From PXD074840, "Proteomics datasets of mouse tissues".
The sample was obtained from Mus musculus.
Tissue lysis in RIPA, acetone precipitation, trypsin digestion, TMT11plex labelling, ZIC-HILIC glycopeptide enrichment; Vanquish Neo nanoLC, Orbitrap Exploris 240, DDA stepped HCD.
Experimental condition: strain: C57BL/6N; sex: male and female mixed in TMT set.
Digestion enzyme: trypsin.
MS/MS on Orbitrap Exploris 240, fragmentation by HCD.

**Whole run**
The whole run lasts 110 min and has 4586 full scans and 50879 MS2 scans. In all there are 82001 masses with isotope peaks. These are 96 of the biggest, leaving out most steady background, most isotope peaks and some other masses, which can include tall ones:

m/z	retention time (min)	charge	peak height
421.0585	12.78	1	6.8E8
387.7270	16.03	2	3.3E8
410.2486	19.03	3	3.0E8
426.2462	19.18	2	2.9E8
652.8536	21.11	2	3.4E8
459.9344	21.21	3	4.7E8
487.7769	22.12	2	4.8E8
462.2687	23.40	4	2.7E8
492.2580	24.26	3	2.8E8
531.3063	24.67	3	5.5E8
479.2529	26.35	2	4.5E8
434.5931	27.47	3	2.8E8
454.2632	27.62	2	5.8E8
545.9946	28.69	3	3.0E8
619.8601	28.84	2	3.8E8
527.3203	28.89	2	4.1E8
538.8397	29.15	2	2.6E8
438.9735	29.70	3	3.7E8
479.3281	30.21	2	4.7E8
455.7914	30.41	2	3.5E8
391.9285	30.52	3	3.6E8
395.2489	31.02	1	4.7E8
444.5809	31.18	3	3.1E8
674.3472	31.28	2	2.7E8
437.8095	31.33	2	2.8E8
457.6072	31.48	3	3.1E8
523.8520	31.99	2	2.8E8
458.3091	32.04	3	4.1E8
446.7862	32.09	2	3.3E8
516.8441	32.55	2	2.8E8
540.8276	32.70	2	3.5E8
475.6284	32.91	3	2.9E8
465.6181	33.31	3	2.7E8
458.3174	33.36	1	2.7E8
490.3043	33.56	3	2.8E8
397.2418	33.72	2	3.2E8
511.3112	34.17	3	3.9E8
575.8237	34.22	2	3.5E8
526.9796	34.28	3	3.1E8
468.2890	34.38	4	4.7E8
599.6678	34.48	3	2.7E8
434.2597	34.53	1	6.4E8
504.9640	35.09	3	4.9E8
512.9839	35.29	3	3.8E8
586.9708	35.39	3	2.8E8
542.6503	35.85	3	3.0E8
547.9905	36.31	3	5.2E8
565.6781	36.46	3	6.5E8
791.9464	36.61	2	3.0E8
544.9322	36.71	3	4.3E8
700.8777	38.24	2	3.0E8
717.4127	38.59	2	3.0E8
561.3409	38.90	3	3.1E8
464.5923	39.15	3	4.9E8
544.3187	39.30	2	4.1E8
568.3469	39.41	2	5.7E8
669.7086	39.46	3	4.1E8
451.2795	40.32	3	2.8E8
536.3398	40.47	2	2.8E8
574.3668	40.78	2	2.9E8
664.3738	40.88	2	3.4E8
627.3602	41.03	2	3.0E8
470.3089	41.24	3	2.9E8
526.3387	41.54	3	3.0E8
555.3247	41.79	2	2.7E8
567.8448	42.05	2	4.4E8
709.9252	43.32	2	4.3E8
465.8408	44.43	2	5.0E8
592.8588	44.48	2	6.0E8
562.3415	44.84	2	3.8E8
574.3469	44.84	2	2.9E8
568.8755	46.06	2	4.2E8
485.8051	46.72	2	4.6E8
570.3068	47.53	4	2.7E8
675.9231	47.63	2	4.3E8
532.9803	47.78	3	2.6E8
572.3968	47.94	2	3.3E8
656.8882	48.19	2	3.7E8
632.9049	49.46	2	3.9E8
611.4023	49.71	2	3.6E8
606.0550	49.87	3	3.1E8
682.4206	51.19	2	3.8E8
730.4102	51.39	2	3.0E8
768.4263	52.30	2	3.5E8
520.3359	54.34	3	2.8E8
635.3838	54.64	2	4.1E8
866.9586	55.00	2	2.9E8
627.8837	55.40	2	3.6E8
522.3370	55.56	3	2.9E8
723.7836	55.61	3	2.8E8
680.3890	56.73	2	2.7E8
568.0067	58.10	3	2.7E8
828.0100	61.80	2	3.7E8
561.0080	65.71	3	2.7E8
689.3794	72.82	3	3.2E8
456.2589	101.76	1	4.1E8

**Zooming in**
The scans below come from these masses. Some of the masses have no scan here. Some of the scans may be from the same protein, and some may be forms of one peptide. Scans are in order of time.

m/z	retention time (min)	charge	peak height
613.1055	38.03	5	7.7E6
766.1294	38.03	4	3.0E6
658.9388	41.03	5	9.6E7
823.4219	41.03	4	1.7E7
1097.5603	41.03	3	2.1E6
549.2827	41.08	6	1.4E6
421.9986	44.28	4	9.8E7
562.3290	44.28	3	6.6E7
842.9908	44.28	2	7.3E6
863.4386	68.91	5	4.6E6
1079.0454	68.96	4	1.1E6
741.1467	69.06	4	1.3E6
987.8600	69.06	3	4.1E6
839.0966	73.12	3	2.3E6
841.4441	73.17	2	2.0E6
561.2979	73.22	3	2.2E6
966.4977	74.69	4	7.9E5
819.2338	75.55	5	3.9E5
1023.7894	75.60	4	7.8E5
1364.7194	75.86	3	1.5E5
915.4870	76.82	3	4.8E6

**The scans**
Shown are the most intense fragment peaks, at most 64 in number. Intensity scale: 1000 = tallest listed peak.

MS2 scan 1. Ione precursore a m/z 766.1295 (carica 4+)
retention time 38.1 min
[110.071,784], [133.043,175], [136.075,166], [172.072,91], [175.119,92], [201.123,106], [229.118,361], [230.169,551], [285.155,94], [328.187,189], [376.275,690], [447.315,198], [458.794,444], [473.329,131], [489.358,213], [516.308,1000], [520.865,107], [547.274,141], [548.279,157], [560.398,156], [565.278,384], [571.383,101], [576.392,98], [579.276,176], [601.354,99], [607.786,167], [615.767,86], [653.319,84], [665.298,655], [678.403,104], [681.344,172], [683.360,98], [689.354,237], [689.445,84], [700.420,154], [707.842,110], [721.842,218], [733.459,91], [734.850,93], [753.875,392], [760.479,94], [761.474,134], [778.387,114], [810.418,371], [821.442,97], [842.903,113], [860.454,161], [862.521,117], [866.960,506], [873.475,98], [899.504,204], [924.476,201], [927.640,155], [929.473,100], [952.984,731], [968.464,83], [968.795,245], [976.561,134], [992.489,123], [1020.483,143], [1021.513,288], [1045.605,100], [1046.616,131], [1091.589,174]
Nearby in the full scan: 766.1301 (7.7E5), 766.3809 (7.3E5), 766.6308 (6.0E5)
Fragment matches: y1+ +K(+229.16) = 376.275; y2+ +A = 447.315; y3+ +L = 560.398; y4+ +E = 689.445; y5+ +A = 760.479; y6++ +R = 458.794; y7++ +D = 516.308; y10++ +C(+57.02)AD = 689.354; y11++ +E = 753.875; y12++ +L = 810.418; y13++ +L = 866.960; y14++ +D = 924.476; y15++ +G = 952.984; y16++ +H = 1021.513; y16+++ = 681.344; b3+ +VNK(+229.16) = 571.383; b4+ +E = 700.420; b5+ +C(+57.02) = 860.454; b6+ +C(+57.02) = 1020.483; b7++ +H = 579.276; b8++ +G = 607.786; b9++ +D = 665.298; b10++ +L = 721.842; b11++ +L = 778.387; b12++ +E = 842.903; a6+ = 992.489; internal DL-CO = 201.123; internal DL = 229.118; internal NK(+229.16)E = 601.354; imm H = 110.071; imm C(cam) = 133.043; whole tag = 230.169
Hits:
* VNK(+229.16)EC(+57.02)C(+57.02)HGDLLEC(+57.02)ADDRAELAK(+229.16) (very high)
Protein: Albumin (Alb, P07724)

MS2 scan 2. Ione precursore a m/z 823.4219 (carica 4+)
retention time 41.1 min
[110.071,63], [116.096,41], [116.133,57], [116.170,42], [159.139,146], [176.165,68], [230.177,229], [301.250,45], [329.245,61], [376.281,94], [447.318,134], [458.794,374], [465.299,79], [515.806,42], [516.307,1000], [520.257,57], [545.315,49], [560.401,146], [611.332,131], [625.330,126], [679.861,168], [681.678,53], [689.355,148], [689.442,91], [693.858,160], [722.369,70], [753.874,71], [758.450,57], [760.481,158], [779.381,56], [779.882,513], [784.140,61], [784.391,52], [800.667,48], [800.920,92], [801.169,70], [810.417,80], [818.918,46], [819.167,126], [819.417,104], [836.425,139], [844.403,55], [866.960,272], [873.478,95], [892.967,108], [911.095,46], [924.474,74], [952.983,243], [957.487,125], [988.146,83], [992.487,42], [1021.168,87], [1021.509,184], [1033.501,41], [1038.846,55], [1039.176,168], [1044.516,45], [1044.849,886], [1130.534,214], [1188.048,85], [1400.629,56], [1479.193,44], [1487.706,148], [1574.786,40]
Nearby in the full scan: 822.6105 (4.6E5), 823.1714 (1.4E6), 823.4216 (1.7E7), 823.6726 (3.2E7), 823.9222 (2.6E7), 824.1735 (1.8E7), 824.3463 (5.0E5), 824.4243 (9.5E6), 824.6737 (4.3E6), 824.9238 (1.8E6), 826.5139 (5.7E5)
Compared with scan 1, the neutral mass is about 229.17 Da heavier. The peaks in common include that scan's y7++, y10++, y11++, y12++, y13++, y14++, y15++ and y16++. Moved by the same mass, divided by the ion's charge: that scan's b7++ to 693.858, b8++ to 722.369, b9++ to 779.882, b10++ to 836.425, b11++ to 892.967.
Fragment matches: y1+ +K(+229.16) = 376.281; y2+ +A = 447.318; y3+ +L = 560.401; y4+ +E = 689.442; y5+ +A = 760.481; y6++ +R = 458.794; y7++ +D = 516.307; y10++ +C(+57.02)AD = 689.355; y11++ +E = 753.874; y12++ +L = 810.417; y13++ +L = 866.960; y14++ +D = 924.474; y15++ +G = 952.983; y16++ +H = 1021.509; y21+++ = 988.146; b1+ +(+229.16)-V = 329.245; b4++ +NK(+229.16)E = 465.299; b5++ +C(+57.02) = 545.315; b6++ +C(+57.02) = 625.330; b7++ +H = 693.858; b8++ +G = 722.369; b9++ +D = 779.882; b9+++ = 520.257; b10++ +L = 836.425; b11++ +L = 892.967; b12++ +E = 957.487; b15++ +C(+57.02)AD = 1130.534; b16++ +D = 1188.048; b17+++ +R = 844.403; b19+++ +AE = 911.095; p-H2O++++ = 818.918; p-NH3++++ = 819.167; imm H = 110.071; p-NH3++++ isotope = 819.417
Hits:
* (+229.16)-VNK(+229.16)EC(+57.02)C(+57.02)HGDLLEC(+57.02)ADDRAELAK(+229.16) (very high)
Protein: Albumin (Alb, P07724)

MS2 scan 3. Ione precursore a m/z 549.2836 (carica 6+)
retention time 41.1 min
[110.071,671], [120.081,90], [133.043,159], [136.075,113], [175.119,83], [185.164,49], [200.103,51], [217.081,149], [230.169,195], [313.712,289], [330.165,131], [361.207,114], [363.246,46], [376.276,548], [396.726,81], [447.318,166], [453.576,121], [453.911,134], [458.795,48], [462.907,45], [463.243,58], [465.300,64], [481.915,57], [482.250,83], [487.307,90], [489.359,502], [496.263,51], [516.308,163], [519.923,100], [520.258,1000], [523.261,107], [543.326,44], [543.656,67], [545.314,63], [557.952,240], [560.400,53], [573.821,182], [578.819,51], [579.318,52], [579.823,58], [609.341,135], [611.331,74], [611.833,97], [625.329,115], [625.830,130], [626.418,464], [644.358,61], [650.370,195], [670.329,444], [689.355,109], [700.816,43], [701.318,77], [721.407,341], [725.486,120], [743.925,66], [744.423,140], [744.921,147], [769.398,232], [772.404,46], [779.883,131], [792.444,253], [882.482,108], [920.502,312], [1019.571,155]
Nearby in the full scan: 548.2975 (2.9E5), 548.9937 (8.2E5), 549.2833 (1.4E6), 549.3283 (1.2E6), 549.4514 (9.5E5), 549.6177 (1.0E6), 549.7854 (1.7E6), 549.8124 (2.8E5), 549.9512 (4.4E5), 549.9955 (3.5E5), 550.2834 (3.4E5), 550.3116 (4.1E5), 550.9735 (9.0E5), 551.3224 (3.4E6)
Same neutral mass as scan 2, at another charge and at about the same time. The peaks in common include that scan's b9++, b9+++, y1+, y2+, y3+, y6++, y7++ and y10++.
Fragment matches: y1+ +K(+229.16) = 376.276; y2+ +A = 447.318; y3+ +L = 560.400; y6++ +RAE = 458.795; y7++ +D = 516.308; y8++ +D = 573.821; y9++ +A = 609.341; y10++ +C(+57.02) = 689.355; b4++ = 465.300; b5++ +C(+57.02) = 545.314; b6++ +C(+57.02) = 625.329; b7+++ +H = 462.907; b8+++ +G = 481.915; b9++ +D = 779.883; b9+++ = 520.258; b10+++ +L = 557.952; imm H = 110.071; imm C(cam) = 133.043; whole tag = 230.169; b7+++ isotope = 463.243; b8+++ isotope = 482.250; b6++ isotope = 625.830
Hits:
* (+229.16)-VNK(+229.16)EC(+57.02)C(+57.02)HGDLLEC(+57.02)ADDRAELAK(+229.16) (very high)
Protein: Albumin (Alb, P07724)

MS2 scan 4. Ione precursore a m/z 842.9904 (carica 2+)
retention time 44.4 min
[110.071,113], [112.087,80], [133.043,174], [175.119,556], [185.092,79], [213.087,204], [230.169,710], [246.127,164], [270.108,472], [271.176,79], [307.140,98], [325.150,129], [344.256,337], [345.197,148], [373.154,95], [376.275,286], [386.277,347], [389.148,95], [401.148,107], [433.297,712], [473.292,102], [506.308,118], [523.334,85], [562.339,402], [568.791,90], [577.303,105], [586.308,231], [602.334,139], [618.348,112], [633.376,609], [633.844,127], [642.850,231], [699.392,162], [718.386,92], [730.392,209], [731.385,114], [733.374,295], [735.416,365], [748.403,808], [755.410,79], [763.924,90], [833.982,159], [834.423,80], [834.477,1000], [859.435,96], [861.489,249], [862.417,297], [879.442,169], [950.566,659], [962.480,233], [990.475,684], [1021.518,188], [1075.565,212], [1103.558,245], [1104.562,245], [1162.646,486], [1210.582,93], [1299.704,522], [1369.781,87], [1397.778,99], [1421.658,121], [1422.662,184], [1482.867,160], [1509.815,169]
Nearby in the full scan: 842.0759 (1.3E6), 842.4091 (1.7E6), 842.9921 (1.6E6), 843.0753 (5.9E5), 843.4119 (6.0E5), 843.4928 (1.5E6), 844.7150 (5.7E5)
Fragment matches: y1+ +R = 175.119; y8+ = 950.566; y10+ +PD = 1162.646; y11+ +H = 1299.704; b1+ +(+229.16)-R = 386.277; b2+ +H = 523.334; b4+ +PD = 735.416; b8++ = 586.308; b9++ +L = 642.850; b10+ +L = 1397.778; b10++ = 699.392; y2-NH3+ = 271.176; b2-NH3+ = 506.308; b4-NH3+ = 718.386; b8-H2O++ = 577.303; b9-H2O++ = 633.844; a10+ = 1369.781; p-H2O++ = 833.982; p-NH3++ = 834.477; imm H = 110.071; imm R-NH3 = 112.087; whole tag = 230.169
Hits:
* (+229.16)-RHPDYSVSLLLR (very high)
Protein: Albumin (Alb, P07724)

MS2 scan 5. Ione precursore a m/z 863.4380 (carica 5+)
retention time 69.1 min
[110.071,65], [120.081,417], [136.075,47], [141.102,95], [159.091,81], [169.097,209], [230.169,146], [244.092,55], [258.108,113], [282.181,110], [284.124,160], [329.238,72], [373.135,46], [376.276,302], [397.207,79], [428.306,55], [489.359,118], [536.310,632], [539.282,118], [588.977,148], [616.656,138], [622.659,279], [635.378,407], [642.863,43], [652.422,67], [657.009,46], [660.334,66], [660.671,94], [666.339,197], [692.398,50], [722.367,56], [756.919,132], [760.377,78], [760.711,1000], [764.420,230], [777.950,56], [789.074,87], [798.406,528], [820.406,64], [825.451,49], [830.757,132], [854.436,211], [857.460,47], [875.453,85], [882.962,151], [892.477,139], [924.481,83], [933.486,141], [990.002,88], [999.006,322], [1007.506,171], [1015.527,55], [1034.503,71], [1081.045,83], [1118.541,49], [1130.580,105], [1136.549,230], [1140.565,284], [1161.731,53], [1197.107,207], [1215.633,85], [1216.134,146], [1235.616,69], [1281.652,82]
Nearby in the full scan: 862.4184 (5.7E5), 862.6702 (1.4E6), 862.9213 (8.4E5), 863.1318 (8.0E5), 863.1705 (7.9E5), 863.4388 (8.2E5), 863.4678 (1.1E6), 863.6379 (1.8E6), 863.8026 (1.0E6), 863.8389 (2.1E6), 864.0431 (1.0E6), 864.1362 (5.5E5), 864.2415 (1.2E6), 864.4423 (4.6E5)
Fragment matches: y1+ +K(+229.16) = 376.276; y2+ +C(+57.02) = 536.310; y3+ +V = 635.378; y4+ +E = 764.420; y5+ +Q = 892.477; y6+ +D = 1007.506; y7+ +E = 1136.549; y8+ +V = 1235.616; y12++ = 820.406; b7++ = 642.863; b8++ +V = 692.398; b9++ +E = 756.919; b10++ +H = 825.451; b11++ +D = 882.962; b11+++ = 588.977; b12++ +T = 933.486; b12+++ = 622.659; b13++ +M = 999.006; b13+++ = 666.339; b15+++ +PA = 722.367; b16++ +D = 1140.565; b16+++ = 760.711; b17++ +L = 1197.107; b17+++ = 798.406; b18+++ +P = 830.757; b19+++ +A = 854.436; y5-NH3+ = 875.453; y7-H2O+ = 1118.541; b12-H2O++ = 924.481; b13-H2O++ = 990.002; internal PA-CO = 141.102; internal PA = 169.097; internal DQ = 244.092; internal QE = 258.108; internal LPA = 282.181; internal PAD = 284.124; internal EDQ = 373.135; internal PADL = 397.207; internal PAIAAD = 539.282; imm H = 110.071; imm F = 120.081; whole tag = 230.169
Hits:
* (+229.16)-K(+229.16)AHC(+57.02)LSEVEHDTMPADLPAIAADFVEDQEVC(+57.02)K(+229.16) (very high)
Protein: Albumin (Alb, P07724)

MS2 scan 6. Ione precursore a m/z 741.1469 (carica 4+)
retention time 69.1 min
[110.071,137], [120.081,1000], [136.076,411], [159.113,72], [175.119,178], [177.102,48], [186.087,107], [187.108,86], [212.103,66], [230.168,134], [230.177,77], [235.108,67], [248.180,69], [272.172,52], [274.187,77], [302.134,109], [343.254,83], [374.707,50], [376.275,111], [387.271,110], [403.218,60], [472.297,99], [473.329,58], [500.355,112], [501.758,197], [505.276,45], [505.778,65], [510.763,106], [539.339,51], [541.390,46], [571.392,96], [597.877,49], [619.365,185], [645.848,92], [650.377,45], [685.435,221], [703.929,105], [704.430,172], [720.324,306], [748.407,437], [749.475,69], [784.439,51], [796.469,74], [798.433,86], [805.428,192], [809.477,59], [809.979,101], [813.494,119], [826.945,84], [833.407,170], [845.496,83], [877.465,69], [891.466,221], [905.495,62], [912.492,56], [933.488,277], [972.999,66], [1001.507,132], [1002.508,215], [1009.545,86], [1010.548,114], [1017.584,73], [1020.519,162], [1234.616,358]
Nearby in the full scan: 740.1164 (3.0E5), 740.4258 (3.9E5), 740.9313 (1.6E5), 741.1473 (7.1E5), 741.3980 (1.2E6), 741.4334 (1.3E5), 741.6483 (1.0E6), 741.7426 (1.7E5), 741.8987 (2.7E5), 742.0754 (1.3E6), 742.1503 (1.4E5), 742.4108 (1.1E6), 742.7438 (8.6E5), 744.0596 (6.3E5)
Fragment matches: y1+ +R = 175.119; y2+ +V = 274.187; y3+ +L = 387.271; y4+ +I = 500.355; y5+ +A = 571.392; y6+ +N = 685.435; y7+ +Q = 813.494; y9+ +GF = 1017.584; b4+ = 720.324; b5+ +L = 833.407; b9++ = 798.433; b10++ +G = 826.945; b11++ +E = 891.466; b12++ +Y = 972.999; b13++ +G = 1001.507; y7-NH3+ = 796.469; internal NA = 186.087; imm F = 120.081; imm Y = 136.076; whole tag = 230.168
Hits:
* (+229.16)-TNC(+57.02)DLYEK(+229.16)LGEYGFQNAILVR (very high)
Protein: Albumin (Alb, P07724)

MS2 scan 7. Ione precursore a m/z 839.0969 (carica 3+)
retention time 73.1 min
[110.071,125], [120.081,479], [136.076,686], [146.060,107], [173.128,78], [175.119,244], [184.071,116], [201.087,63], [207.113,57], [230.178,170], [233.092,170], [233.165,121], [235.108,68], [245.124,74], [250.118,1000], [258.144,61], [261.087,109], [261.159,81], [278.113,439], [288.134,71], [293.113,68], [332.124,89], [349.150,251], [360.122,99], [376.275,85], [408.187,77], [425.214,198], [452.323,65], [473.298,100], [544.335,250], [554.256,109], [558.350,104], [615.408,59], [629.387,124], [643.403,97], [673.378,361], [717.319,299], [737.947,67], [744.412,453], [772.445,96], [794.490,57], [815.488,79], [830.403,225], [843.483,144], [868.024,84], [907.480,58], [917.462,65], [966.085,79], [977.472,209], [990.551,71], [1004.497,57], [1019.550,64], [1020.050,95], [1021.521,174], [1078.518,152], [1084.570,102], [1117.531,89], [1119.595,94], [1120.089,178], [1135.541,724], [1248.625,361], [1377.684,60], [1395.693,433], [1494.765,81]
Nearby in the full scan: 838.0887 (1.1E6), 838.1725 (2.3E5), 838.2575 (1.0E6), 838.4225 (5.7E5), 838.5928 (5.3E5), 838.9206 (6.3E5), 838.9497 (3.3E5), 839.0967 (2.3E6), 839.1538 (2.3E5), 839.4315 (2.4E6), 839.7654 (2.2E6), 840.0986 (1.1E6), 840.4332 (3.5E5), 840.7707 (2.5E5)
Fragment matches: y1+ +R = 175.119; y3+ +YS = 425.214; y4+ +E = 554.256; y5+ +Y = 717.319; y6+ +L = 830.403; y7+ +F = 977.472; y8+ +T = 1078.518; y9+ +G = 1135.541; y10+ +L = 1248.625; y11+ +F = 1395.693; y12+ +V = 1494.765; y15++ +AK(+229.16)D = 1019.550; y17++ +AE = 1119.595; b2+ +NY = 278.113; b3+ +A = 349.150; b7+ = 1021.521; y2-NH3+ = 245.124; y3-NH3+ = 408.187; y9-H2O+ = 1117.531; y11-H2O+ = 1377.684; b2-NH3+ = 261.087; b3-NH3+ = 332.124; a2+ = 250.118; internal AE = 201.087; internal YA-CO = 207.113; internal FL-CO = 233.165; internal YA = 235.108; internal FL = 261.159; internal YE = 293.113; imm F = 120.081; imm Y = 136.076; y15++ isotope = 1020.050; y17++ isotope = 1120.089
Hits:
* NYAEAK(+229.16)DVFLGTFLYEYSR (very high)
Protein: Albumin (Alb, P07724)

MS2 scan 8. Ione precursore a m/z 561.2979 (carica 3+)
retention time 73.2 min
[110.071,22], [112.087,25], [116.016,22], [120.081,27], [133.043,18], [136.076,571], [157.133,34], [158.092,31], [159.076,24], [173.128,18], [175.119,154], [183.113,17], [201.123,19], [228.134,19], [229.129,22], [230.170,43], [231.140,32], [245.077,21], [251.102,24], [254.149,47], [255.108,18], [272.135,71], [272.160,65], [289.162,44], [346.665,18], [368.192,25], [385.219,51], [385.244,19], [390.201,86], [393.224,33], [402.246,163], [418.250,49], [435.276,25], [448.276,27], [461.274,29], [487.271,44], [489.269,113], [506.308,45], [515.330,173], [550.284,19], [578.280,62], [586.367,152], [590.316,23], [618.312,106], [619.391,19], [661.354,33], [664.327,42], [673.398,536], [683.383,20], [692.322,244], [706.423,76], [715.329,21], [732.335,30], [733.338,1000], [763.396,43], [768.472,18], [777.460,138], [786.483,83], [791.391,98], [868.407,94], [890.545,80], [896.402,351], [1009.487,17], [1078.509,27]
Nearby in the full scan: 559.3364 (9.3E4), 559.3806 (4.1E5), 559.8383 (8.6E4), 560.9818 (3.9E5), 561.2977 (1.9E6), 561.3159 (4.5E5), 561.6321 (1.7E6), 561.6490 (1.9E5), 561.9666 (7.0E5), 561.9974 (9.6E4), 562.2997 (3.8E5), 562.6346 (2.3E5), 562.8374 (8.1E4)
Fragment matches: y1+ +R = 175.119; y2+ +N = 289.162; y3+ +L = 402.246; y4+ +I = 515.330; y5+ +A = 586.367; y6+ +S = 673.398; y7+ +L = 786.483; b1+ +(+229.16)-C(+57.02) = 390.201; b2+ +V = 489.269; b3+ +E = 618.312; b4+ +D = 733.338; b5+ +Y = 896.402; b6+ +L = 1009.487; y1-NH3+ = 158.092; y2-NH3+ = 272.135; y3-NH3+ = 385.219; y7-H2O+ = 768.472; b4-H2O+ = 715.329; b7-H2O+ = 1078.509; a2+ = 461.274; a3+ = 590.316; a5+ = 868.407; internal SA = 159.076; internal LS-CO = 173.128; internal LS-H2O = 183.113; internal LS = 201.123; internal LN = 228.134; internal ED = 245.077; internal LSA-H2O = 254.149; internal LSA = 272.160; internal LSAI = 385.244; imm R-NH3 = 112.087; imm C(cam) = 133.043; imm Y = 136.076; whole tag = 230.170
Hits:
* (+229.16)-C(+57.02)VEDYLSAILNR (very high)
Protein: Albumin (Alb, P07724)

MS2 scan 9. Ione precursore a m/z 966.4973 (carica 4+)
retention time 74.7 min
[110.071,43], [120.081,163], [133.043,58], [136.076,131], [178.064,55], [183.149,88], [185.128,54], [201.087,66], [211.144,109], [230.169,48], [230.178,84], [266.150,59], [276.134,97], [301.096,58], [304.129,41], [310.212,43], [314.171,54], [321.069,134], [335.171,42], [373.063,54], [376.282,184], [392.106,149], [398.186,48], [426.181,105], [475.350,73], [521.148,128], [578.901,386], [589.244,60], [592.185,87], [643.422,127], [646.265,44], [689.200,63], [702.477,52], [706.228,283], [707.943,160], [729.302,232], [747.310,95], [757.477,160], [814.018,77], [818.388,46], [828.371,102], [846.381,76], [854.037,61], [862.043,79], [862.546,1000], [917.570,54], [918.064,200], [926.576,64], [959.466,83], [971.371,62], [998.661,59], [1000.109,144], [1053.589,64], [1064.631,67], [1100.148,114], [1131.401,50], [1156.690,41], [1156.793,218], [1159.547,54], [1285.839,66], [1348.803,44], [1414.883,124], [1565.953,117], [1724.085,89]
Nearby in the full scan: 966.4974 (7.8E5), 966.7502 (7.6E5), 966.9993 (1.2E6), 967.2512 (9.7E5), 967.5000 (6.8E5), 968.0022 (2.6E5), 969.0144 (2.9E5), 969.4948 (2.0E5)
Fragment matches: y1+ +K(+229.16) = 376.282; y2+ +V = 475.350; y4+ +NL = 702.477; y6+ +PK(+229.16) = 1156.793; y6++ = 578.901; y7+ +E = 1285.839; y7++ = 643.422; y8+ +E = 1414.883; y8++ = 707.943; y9++ +V = 757.477; y10++ +L = 814.018; y11+ +P = 1724.085; y11++ = 862.546; y12++ +Q = 926.576; y13++ +F = 1000.109; y14++ +E = 1064.631; y15++ +A = 1100.148; y16++ +L = 1156.690; b2+ +C(+57.02)C(+57.02) = 321.069; b3+ +A = 392.106; b4+ +E = 521.148; b5+ +A = 592.185; b6+ +N = 706.228; b9+ +PPA = 971.371; b10+ +C(+57.02) = 1131.401; y11-NH3++ = 854.037; y12-H2O++ = 917.570; y12-NH3++ = 918.064; b6-NH3+ = 689.200; a1+ = 133.043; internal PL-CO = 183.149; internal LA = 185.128; internal AE = 201.087; internal PL = 211.144; internal PPA = 266.150; internal FQ = 276.134; internal PLV = 310.212; internal LAE = 314.171; internal PPAC(+57.02) = 426.181; internal PPAC(+57.02)Y = 589.244; imm F = 120.081; imm Y = 136.076; whole tag = 230.169
Hits:
* C(+57.02)C(+57.02)AEANPPAC(+57.02)YGTVLAEFQPLVEEPK(+229.16)NLVK(+229.16) (very high)
Protein: Albumin (Alb, P07724)

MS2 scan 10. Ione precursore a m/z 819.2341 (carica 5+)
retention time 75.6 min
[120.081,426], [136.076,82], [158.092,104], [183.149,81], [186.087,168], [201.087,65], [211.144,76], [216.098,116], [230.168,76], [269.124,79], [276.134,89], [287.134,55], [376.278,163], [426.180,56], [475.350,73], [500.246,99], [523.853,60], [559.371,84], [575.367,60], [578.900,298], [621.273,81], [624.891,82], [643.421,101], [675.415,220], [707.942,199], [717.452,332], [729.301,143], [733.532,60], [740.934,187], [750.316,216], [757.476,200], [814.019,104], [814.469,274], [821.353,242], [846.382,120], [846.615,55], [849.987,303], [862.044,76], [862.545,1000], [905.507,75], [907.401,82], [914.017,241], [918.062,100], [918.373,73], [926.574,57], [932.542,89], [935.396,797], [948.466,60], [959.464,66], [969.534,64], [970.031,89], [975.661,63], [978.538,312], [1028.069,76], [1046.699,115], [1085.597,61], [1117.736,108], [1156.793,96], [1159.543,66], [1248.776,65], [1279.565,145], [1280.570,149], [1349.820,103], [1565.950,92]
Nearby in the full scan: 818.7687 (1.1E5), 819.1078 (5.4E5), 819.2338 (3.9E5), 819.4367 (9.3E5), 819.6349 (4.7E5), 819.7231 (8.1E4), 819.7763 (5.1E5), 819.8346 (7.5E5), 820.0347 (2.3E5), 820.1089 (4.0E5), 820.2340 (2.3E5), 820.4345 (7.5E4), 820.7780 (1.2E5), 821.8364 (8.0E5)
Against scan 9, this peptide measures about 229.17 Da heavier. Recurring here: that scan's y6+, y6++, y7++, y8++, y9++, y10++, y11++ and y12++. Shifted by that mass: that scan's b3+ to 621.273, b4+ to 750.316, b5+ to 821.353, b6+ to 935.396.
Fragment matches: y1+ +K(+229.16) = 376.278; y2+ +V = 475.350; y6+ = 1156.793; y6++ = 578.900; y7++ +E = 643.421; y8++ +E = 707.942; y9++ +V = 757.476; y10++ +L = 814.019; y11++ +P = 862.545; y11+++ = 575.367; y12++ +Q = 926.574; b3+ +(+229.16)-C(+57.02)C(+57.02)A = 621.273; b4+ +E = 750.316; b5+ +A = 821.353; b6+ +N = 935.396; y12-NH3++ = 918.062; b6-NH3+ = 918.373; a6+ = 907.401; internal AN-CO = 158.092; internal PL-CO = 183.149; internal AN = 186.087; internal AE = 201.087; internal PL = 211.144; internal FQ = 276.134; internal PPAC(+57.02) = 426.180; imm F = 120.081; imm Y = 136.076
Hits:
* (+229.16)-C(+57.02)C(+57.02)AEANPPAC(+57.02)YGTVLAEFQPLVEEPK(+229.16)NLVK(+229.16) (high)
Protein: Albumin (Alb, P07724)

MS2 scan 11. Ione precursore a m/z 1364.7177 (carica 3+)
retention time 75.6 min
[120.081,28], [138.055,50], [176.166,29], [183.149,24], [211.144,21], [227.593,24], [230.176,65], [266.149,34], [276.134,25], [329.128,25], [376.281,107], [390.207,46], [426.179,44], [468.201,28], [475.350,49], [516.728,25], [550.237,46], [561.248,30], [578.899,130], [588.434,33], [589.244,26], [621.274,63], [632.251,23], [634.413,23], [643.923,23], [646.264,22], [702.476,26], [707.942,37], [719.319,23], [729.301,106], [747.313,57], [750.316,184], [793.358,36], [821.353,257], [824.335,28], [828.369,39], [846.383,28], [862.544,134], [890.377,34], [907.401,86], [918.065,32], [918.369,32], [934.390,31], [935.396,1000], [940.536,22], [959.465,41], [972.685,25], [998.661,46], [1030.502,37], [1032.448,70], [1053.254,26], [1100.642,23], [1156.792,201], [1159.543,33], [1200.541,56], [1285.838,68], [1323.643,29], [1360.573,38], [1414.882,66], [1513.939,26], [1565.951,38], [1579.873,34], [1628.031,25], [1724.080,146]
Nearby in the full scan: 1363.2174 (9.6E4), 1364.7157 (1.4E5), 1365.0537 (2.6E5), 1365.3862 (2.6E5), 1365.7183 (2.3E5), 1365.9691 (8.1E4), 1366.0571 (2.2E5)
Same neutral mass as scan 10, at another charge and at about the same time. The peaks in common include that scan's b5+, b6+, y1+, y2+, y6+, y6++, y8++ and y11++.
Fragment matches: y1+ +K(+229.16) = 376.281; y2+ +V = 475.350; y3+ +L = 588.434; y4+ +N = 702.476; y6+ +PK(+229.16) = 1156.792; y6++ = 578.899; y7+ +E = 1285.838; y8+ +E = 1414.882; y8++ = 707.942; y9+ +V = 1513.939; y11+ +PL = 1724.080; y11++ = 862.544; b1+ +(+229.16)-C(+57.02) = 390.207; b2+ +C(+57.02) = 550.237; b3+ +A = 621.274; b4+ +E = 750.316; b5+ +A = 821.353; b6+ +N = 935.396; b7+ +P = 1032.448; b9+ +PA = 1200.541; b10+ +C(+57.02) = 1360.573; y7-H2O++ = 634.413; y12-NH3++ = 918.065; b6-NH3+ = 918.369; a5+ = 793.358; a6+ = 907.401; internal PL-CO = 183.149; internal PL = 211.144; internal PPA = 266.149; internal PAC(+57.02) = 329.128; internal PPAC(+57.02)Y = 589.244; imm F = 120.081
Hits:
* (+229.16)-C(+57.02)C(+57.02)AEANPPAC(+57.02)YGTVLAEFQPLVEEPK(+229.16)NLVK(+229.16) (very high)
Protein: Albumin (Alb, P07724)

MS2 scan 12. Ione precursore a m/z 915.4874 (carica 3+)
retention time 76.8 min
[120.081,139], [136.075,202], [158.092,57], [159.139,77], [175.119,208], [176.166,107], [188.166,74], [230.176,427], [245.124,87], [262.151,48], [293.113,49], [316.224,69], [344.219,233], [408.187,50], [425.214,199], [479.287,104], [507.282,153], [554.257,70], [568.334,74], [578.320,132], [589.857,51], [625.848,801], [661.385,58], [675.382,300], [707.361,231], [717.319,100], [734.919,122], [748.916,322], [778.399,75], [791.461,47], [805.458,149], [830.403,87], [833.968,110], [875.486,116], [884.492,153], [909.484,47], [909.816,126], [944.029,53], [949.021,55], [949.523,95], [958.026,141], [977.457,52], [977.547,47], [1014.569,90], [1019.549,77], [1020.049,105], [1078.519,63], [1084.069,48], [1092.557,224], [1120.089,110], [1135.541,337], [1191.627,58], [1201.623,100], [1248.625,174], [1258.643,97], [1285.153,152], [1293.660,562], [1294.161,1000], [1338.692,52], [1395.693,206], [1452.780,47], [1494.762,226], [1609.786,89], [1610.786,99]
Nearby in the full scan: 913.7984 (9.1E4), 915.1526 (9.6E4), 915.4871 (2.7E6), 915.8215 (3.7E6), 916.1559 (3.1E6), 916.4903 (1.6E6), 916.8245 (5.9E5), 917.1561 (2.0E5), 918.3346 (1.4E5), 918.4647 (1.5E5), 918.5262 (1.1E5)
Relative to scan 7, the neutral mass is about 229.17 Da heavier. Shared peaks include scan 7's y6+, y7+, y8+, y9+, y10+, y11+, y12+ and y15++. Shifted by that mass: that scan's b2+ to 507.282, b3+ to 578.320.
Fragment matches: y1+ +R = 175.119; y2+ +S = 262.151; y3+ +Y = 425.214; y4+ +E = 554.257; y5+ +Y = 717.319; y6+ +L = 830.403; y7+ +F = 977.457; y8+ +T = 1078.519; y9+ +G = 1135.541; y10+ +L = 1248.625; y11+ +F = 1395.693; y12+ +V = 1494.762; y13+ +D = 1609.786; y15++ +AK(+229.16) = 1019.549; y16++ +E = 1084.069; b1+ +(+229.16)-N = 344.219; b2+ +Y = 507.282; b3+ +A = 578.320; b4+ +E = 707.361; b5+ +A = 778.399; b6++ +K(+229.16) = 568.334; b7++ +D = 625.848; b8++ +V = 675.382; b9++ +F = 748.916; b10++ +L = 805.458; b11++ +G = 833.968; b12++ +T = 884.492; b13++ +F = 958.026; b14++ +L = 1014.569; y1-NH3+ = 158.092; y2-NH3+ = 245.124; y3-NH3+ = 408.187; b12-H2O++ = 875.486; b13-H2O++ = 949.021; b13-NH3++ = 949.523; a1+ = 316.224; a2+ = 479.287; p-H2O+++ = 909.484; p-NH3+++ = 909.816; internal YE = 293.113; imm F = 120.081; imm Y = 136.075; y15++ isotope = 1020.049; y13+ isotope = 1610.786
Hits:
* (+229.16)-NYAEAK(+229.16)DVFLGTFLYEYSR (high)
Protein: Albumin (Alb, P07724)

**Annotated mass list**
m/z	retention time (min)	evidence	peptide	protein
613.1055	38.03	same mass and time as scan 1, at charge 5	VNK(+229.16)EC(+57.02)C(+57.02)HGDLLEC(+57.02)ADDRAELAK(+229.16)	Alb
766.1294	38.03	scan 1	VNK(+229.16)EC(+57.02)C(+57.02)HGDLLEC(+57.02)ADDRAELAK(+229.16)	Alb
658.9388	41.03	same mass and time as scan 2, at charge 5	(+229.16)-VNK(+229.16)EC(+57.02)C(+57.02)HGDLLEC(+57.02)ADDRAELAK(+229.16)	Alb
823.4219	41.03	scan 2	(+229.16)-VNK(+229.16)EC(+57.02)C(+57.02)HGDLLEC(+57.02)ADDRAELAK(+229.16)	Alb
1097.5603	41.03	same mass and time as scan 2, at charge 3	(+229.16)-VNK(+229.16)EC(+57.02)C(+57.02)HGDLLEC(+57.02)ADDRAELAK(+229.16)	Alb
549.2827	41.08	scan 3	(+229.16)-VNK(+229.16)EC(+57.02)C(+57.02)HGDLLEC(+57.02)ADDRAELAK(+229.16)	Alb
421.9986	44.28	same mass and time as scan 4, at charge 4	(+229.16)-RHPDYSVSLLLR	Alb
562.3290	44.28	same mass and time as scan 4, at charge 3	(+229.16)-RHPDYSVSLLLR	Alb
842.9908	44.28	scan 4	(+229.16)-RHPDYSVSLLLR	Alb
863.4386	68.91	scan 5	(+229.16)-K(+229.16)AHC(+57.02)LSEVEHDTMPADLPAIAADFVEDQEVC(+57.02)K(+229.16)	Alb
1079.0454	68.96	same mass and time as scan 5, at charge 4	(+229.16)-K(+229.16)AHC(+57.02)LSEVEHDTMPADLPAIAADFVEDQEVC(+57.02)K(+229.16)	Alb
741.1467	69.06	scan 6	(+229.16)-TNC(+57.02)DLYEK(+229.16)LGEYGFQNAILVR	Alb
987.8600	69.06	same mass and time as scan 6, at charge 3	(+229.16)-TNC(+57.02)DLYEK(+229.16)LGEYGFQNAILVR	Alb
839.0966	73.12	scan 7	NYAEAK(+229.16)DVFLGTFLYEYSR	Alb
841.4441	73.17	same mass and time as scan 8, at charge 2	(+229.16)-C(+57.02)VEDYLSAILNR	Alb
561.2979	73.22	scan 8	(+229.16)-C(+57.02)VEDYLSAILNR	Alb
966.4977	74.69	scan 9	C(+57.02)C(+57.02)AEANPPAC(+57.02)YGTVLAEFQPLVEEPK(+229.16)NLVK(+229.16)	Alb
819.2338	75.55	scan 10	(+229.16)-C(+57.02)C(+57.02)AEANPPAC(+57.02)YGTVLAEFQPLVEEPK(+229.16)NLVK(+229.16)	Alb
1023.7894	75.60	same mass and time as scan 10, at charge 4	(+229.16)-C(+57.02)C(+57.02)AEANPPAC(+57.02)YGTVLAEFQPLVEEPK(+229.16)NLVK(+229.16)	Alb
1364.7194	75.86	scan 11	(+229.16)-C(+57.02)C(+57.02)AEANPPAC(+57.02)YGTVLAEFQPLVEEPK(+229.16)NLVK(+229.16)	Alb
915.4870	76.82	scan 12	(+229.16)-NYAEAK(+229.16)DVFLGTFLYEYSR	Alb

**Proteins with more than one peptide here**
- Scans 1, 2, 3, 4, 5, 6, 7, 8, 9, 10, 11 and 12: 7 peptides of Albumin (Alb, P07724). These scans cover residues 265-286, 310-372, 384-434 and 472-483 of its 608 residues.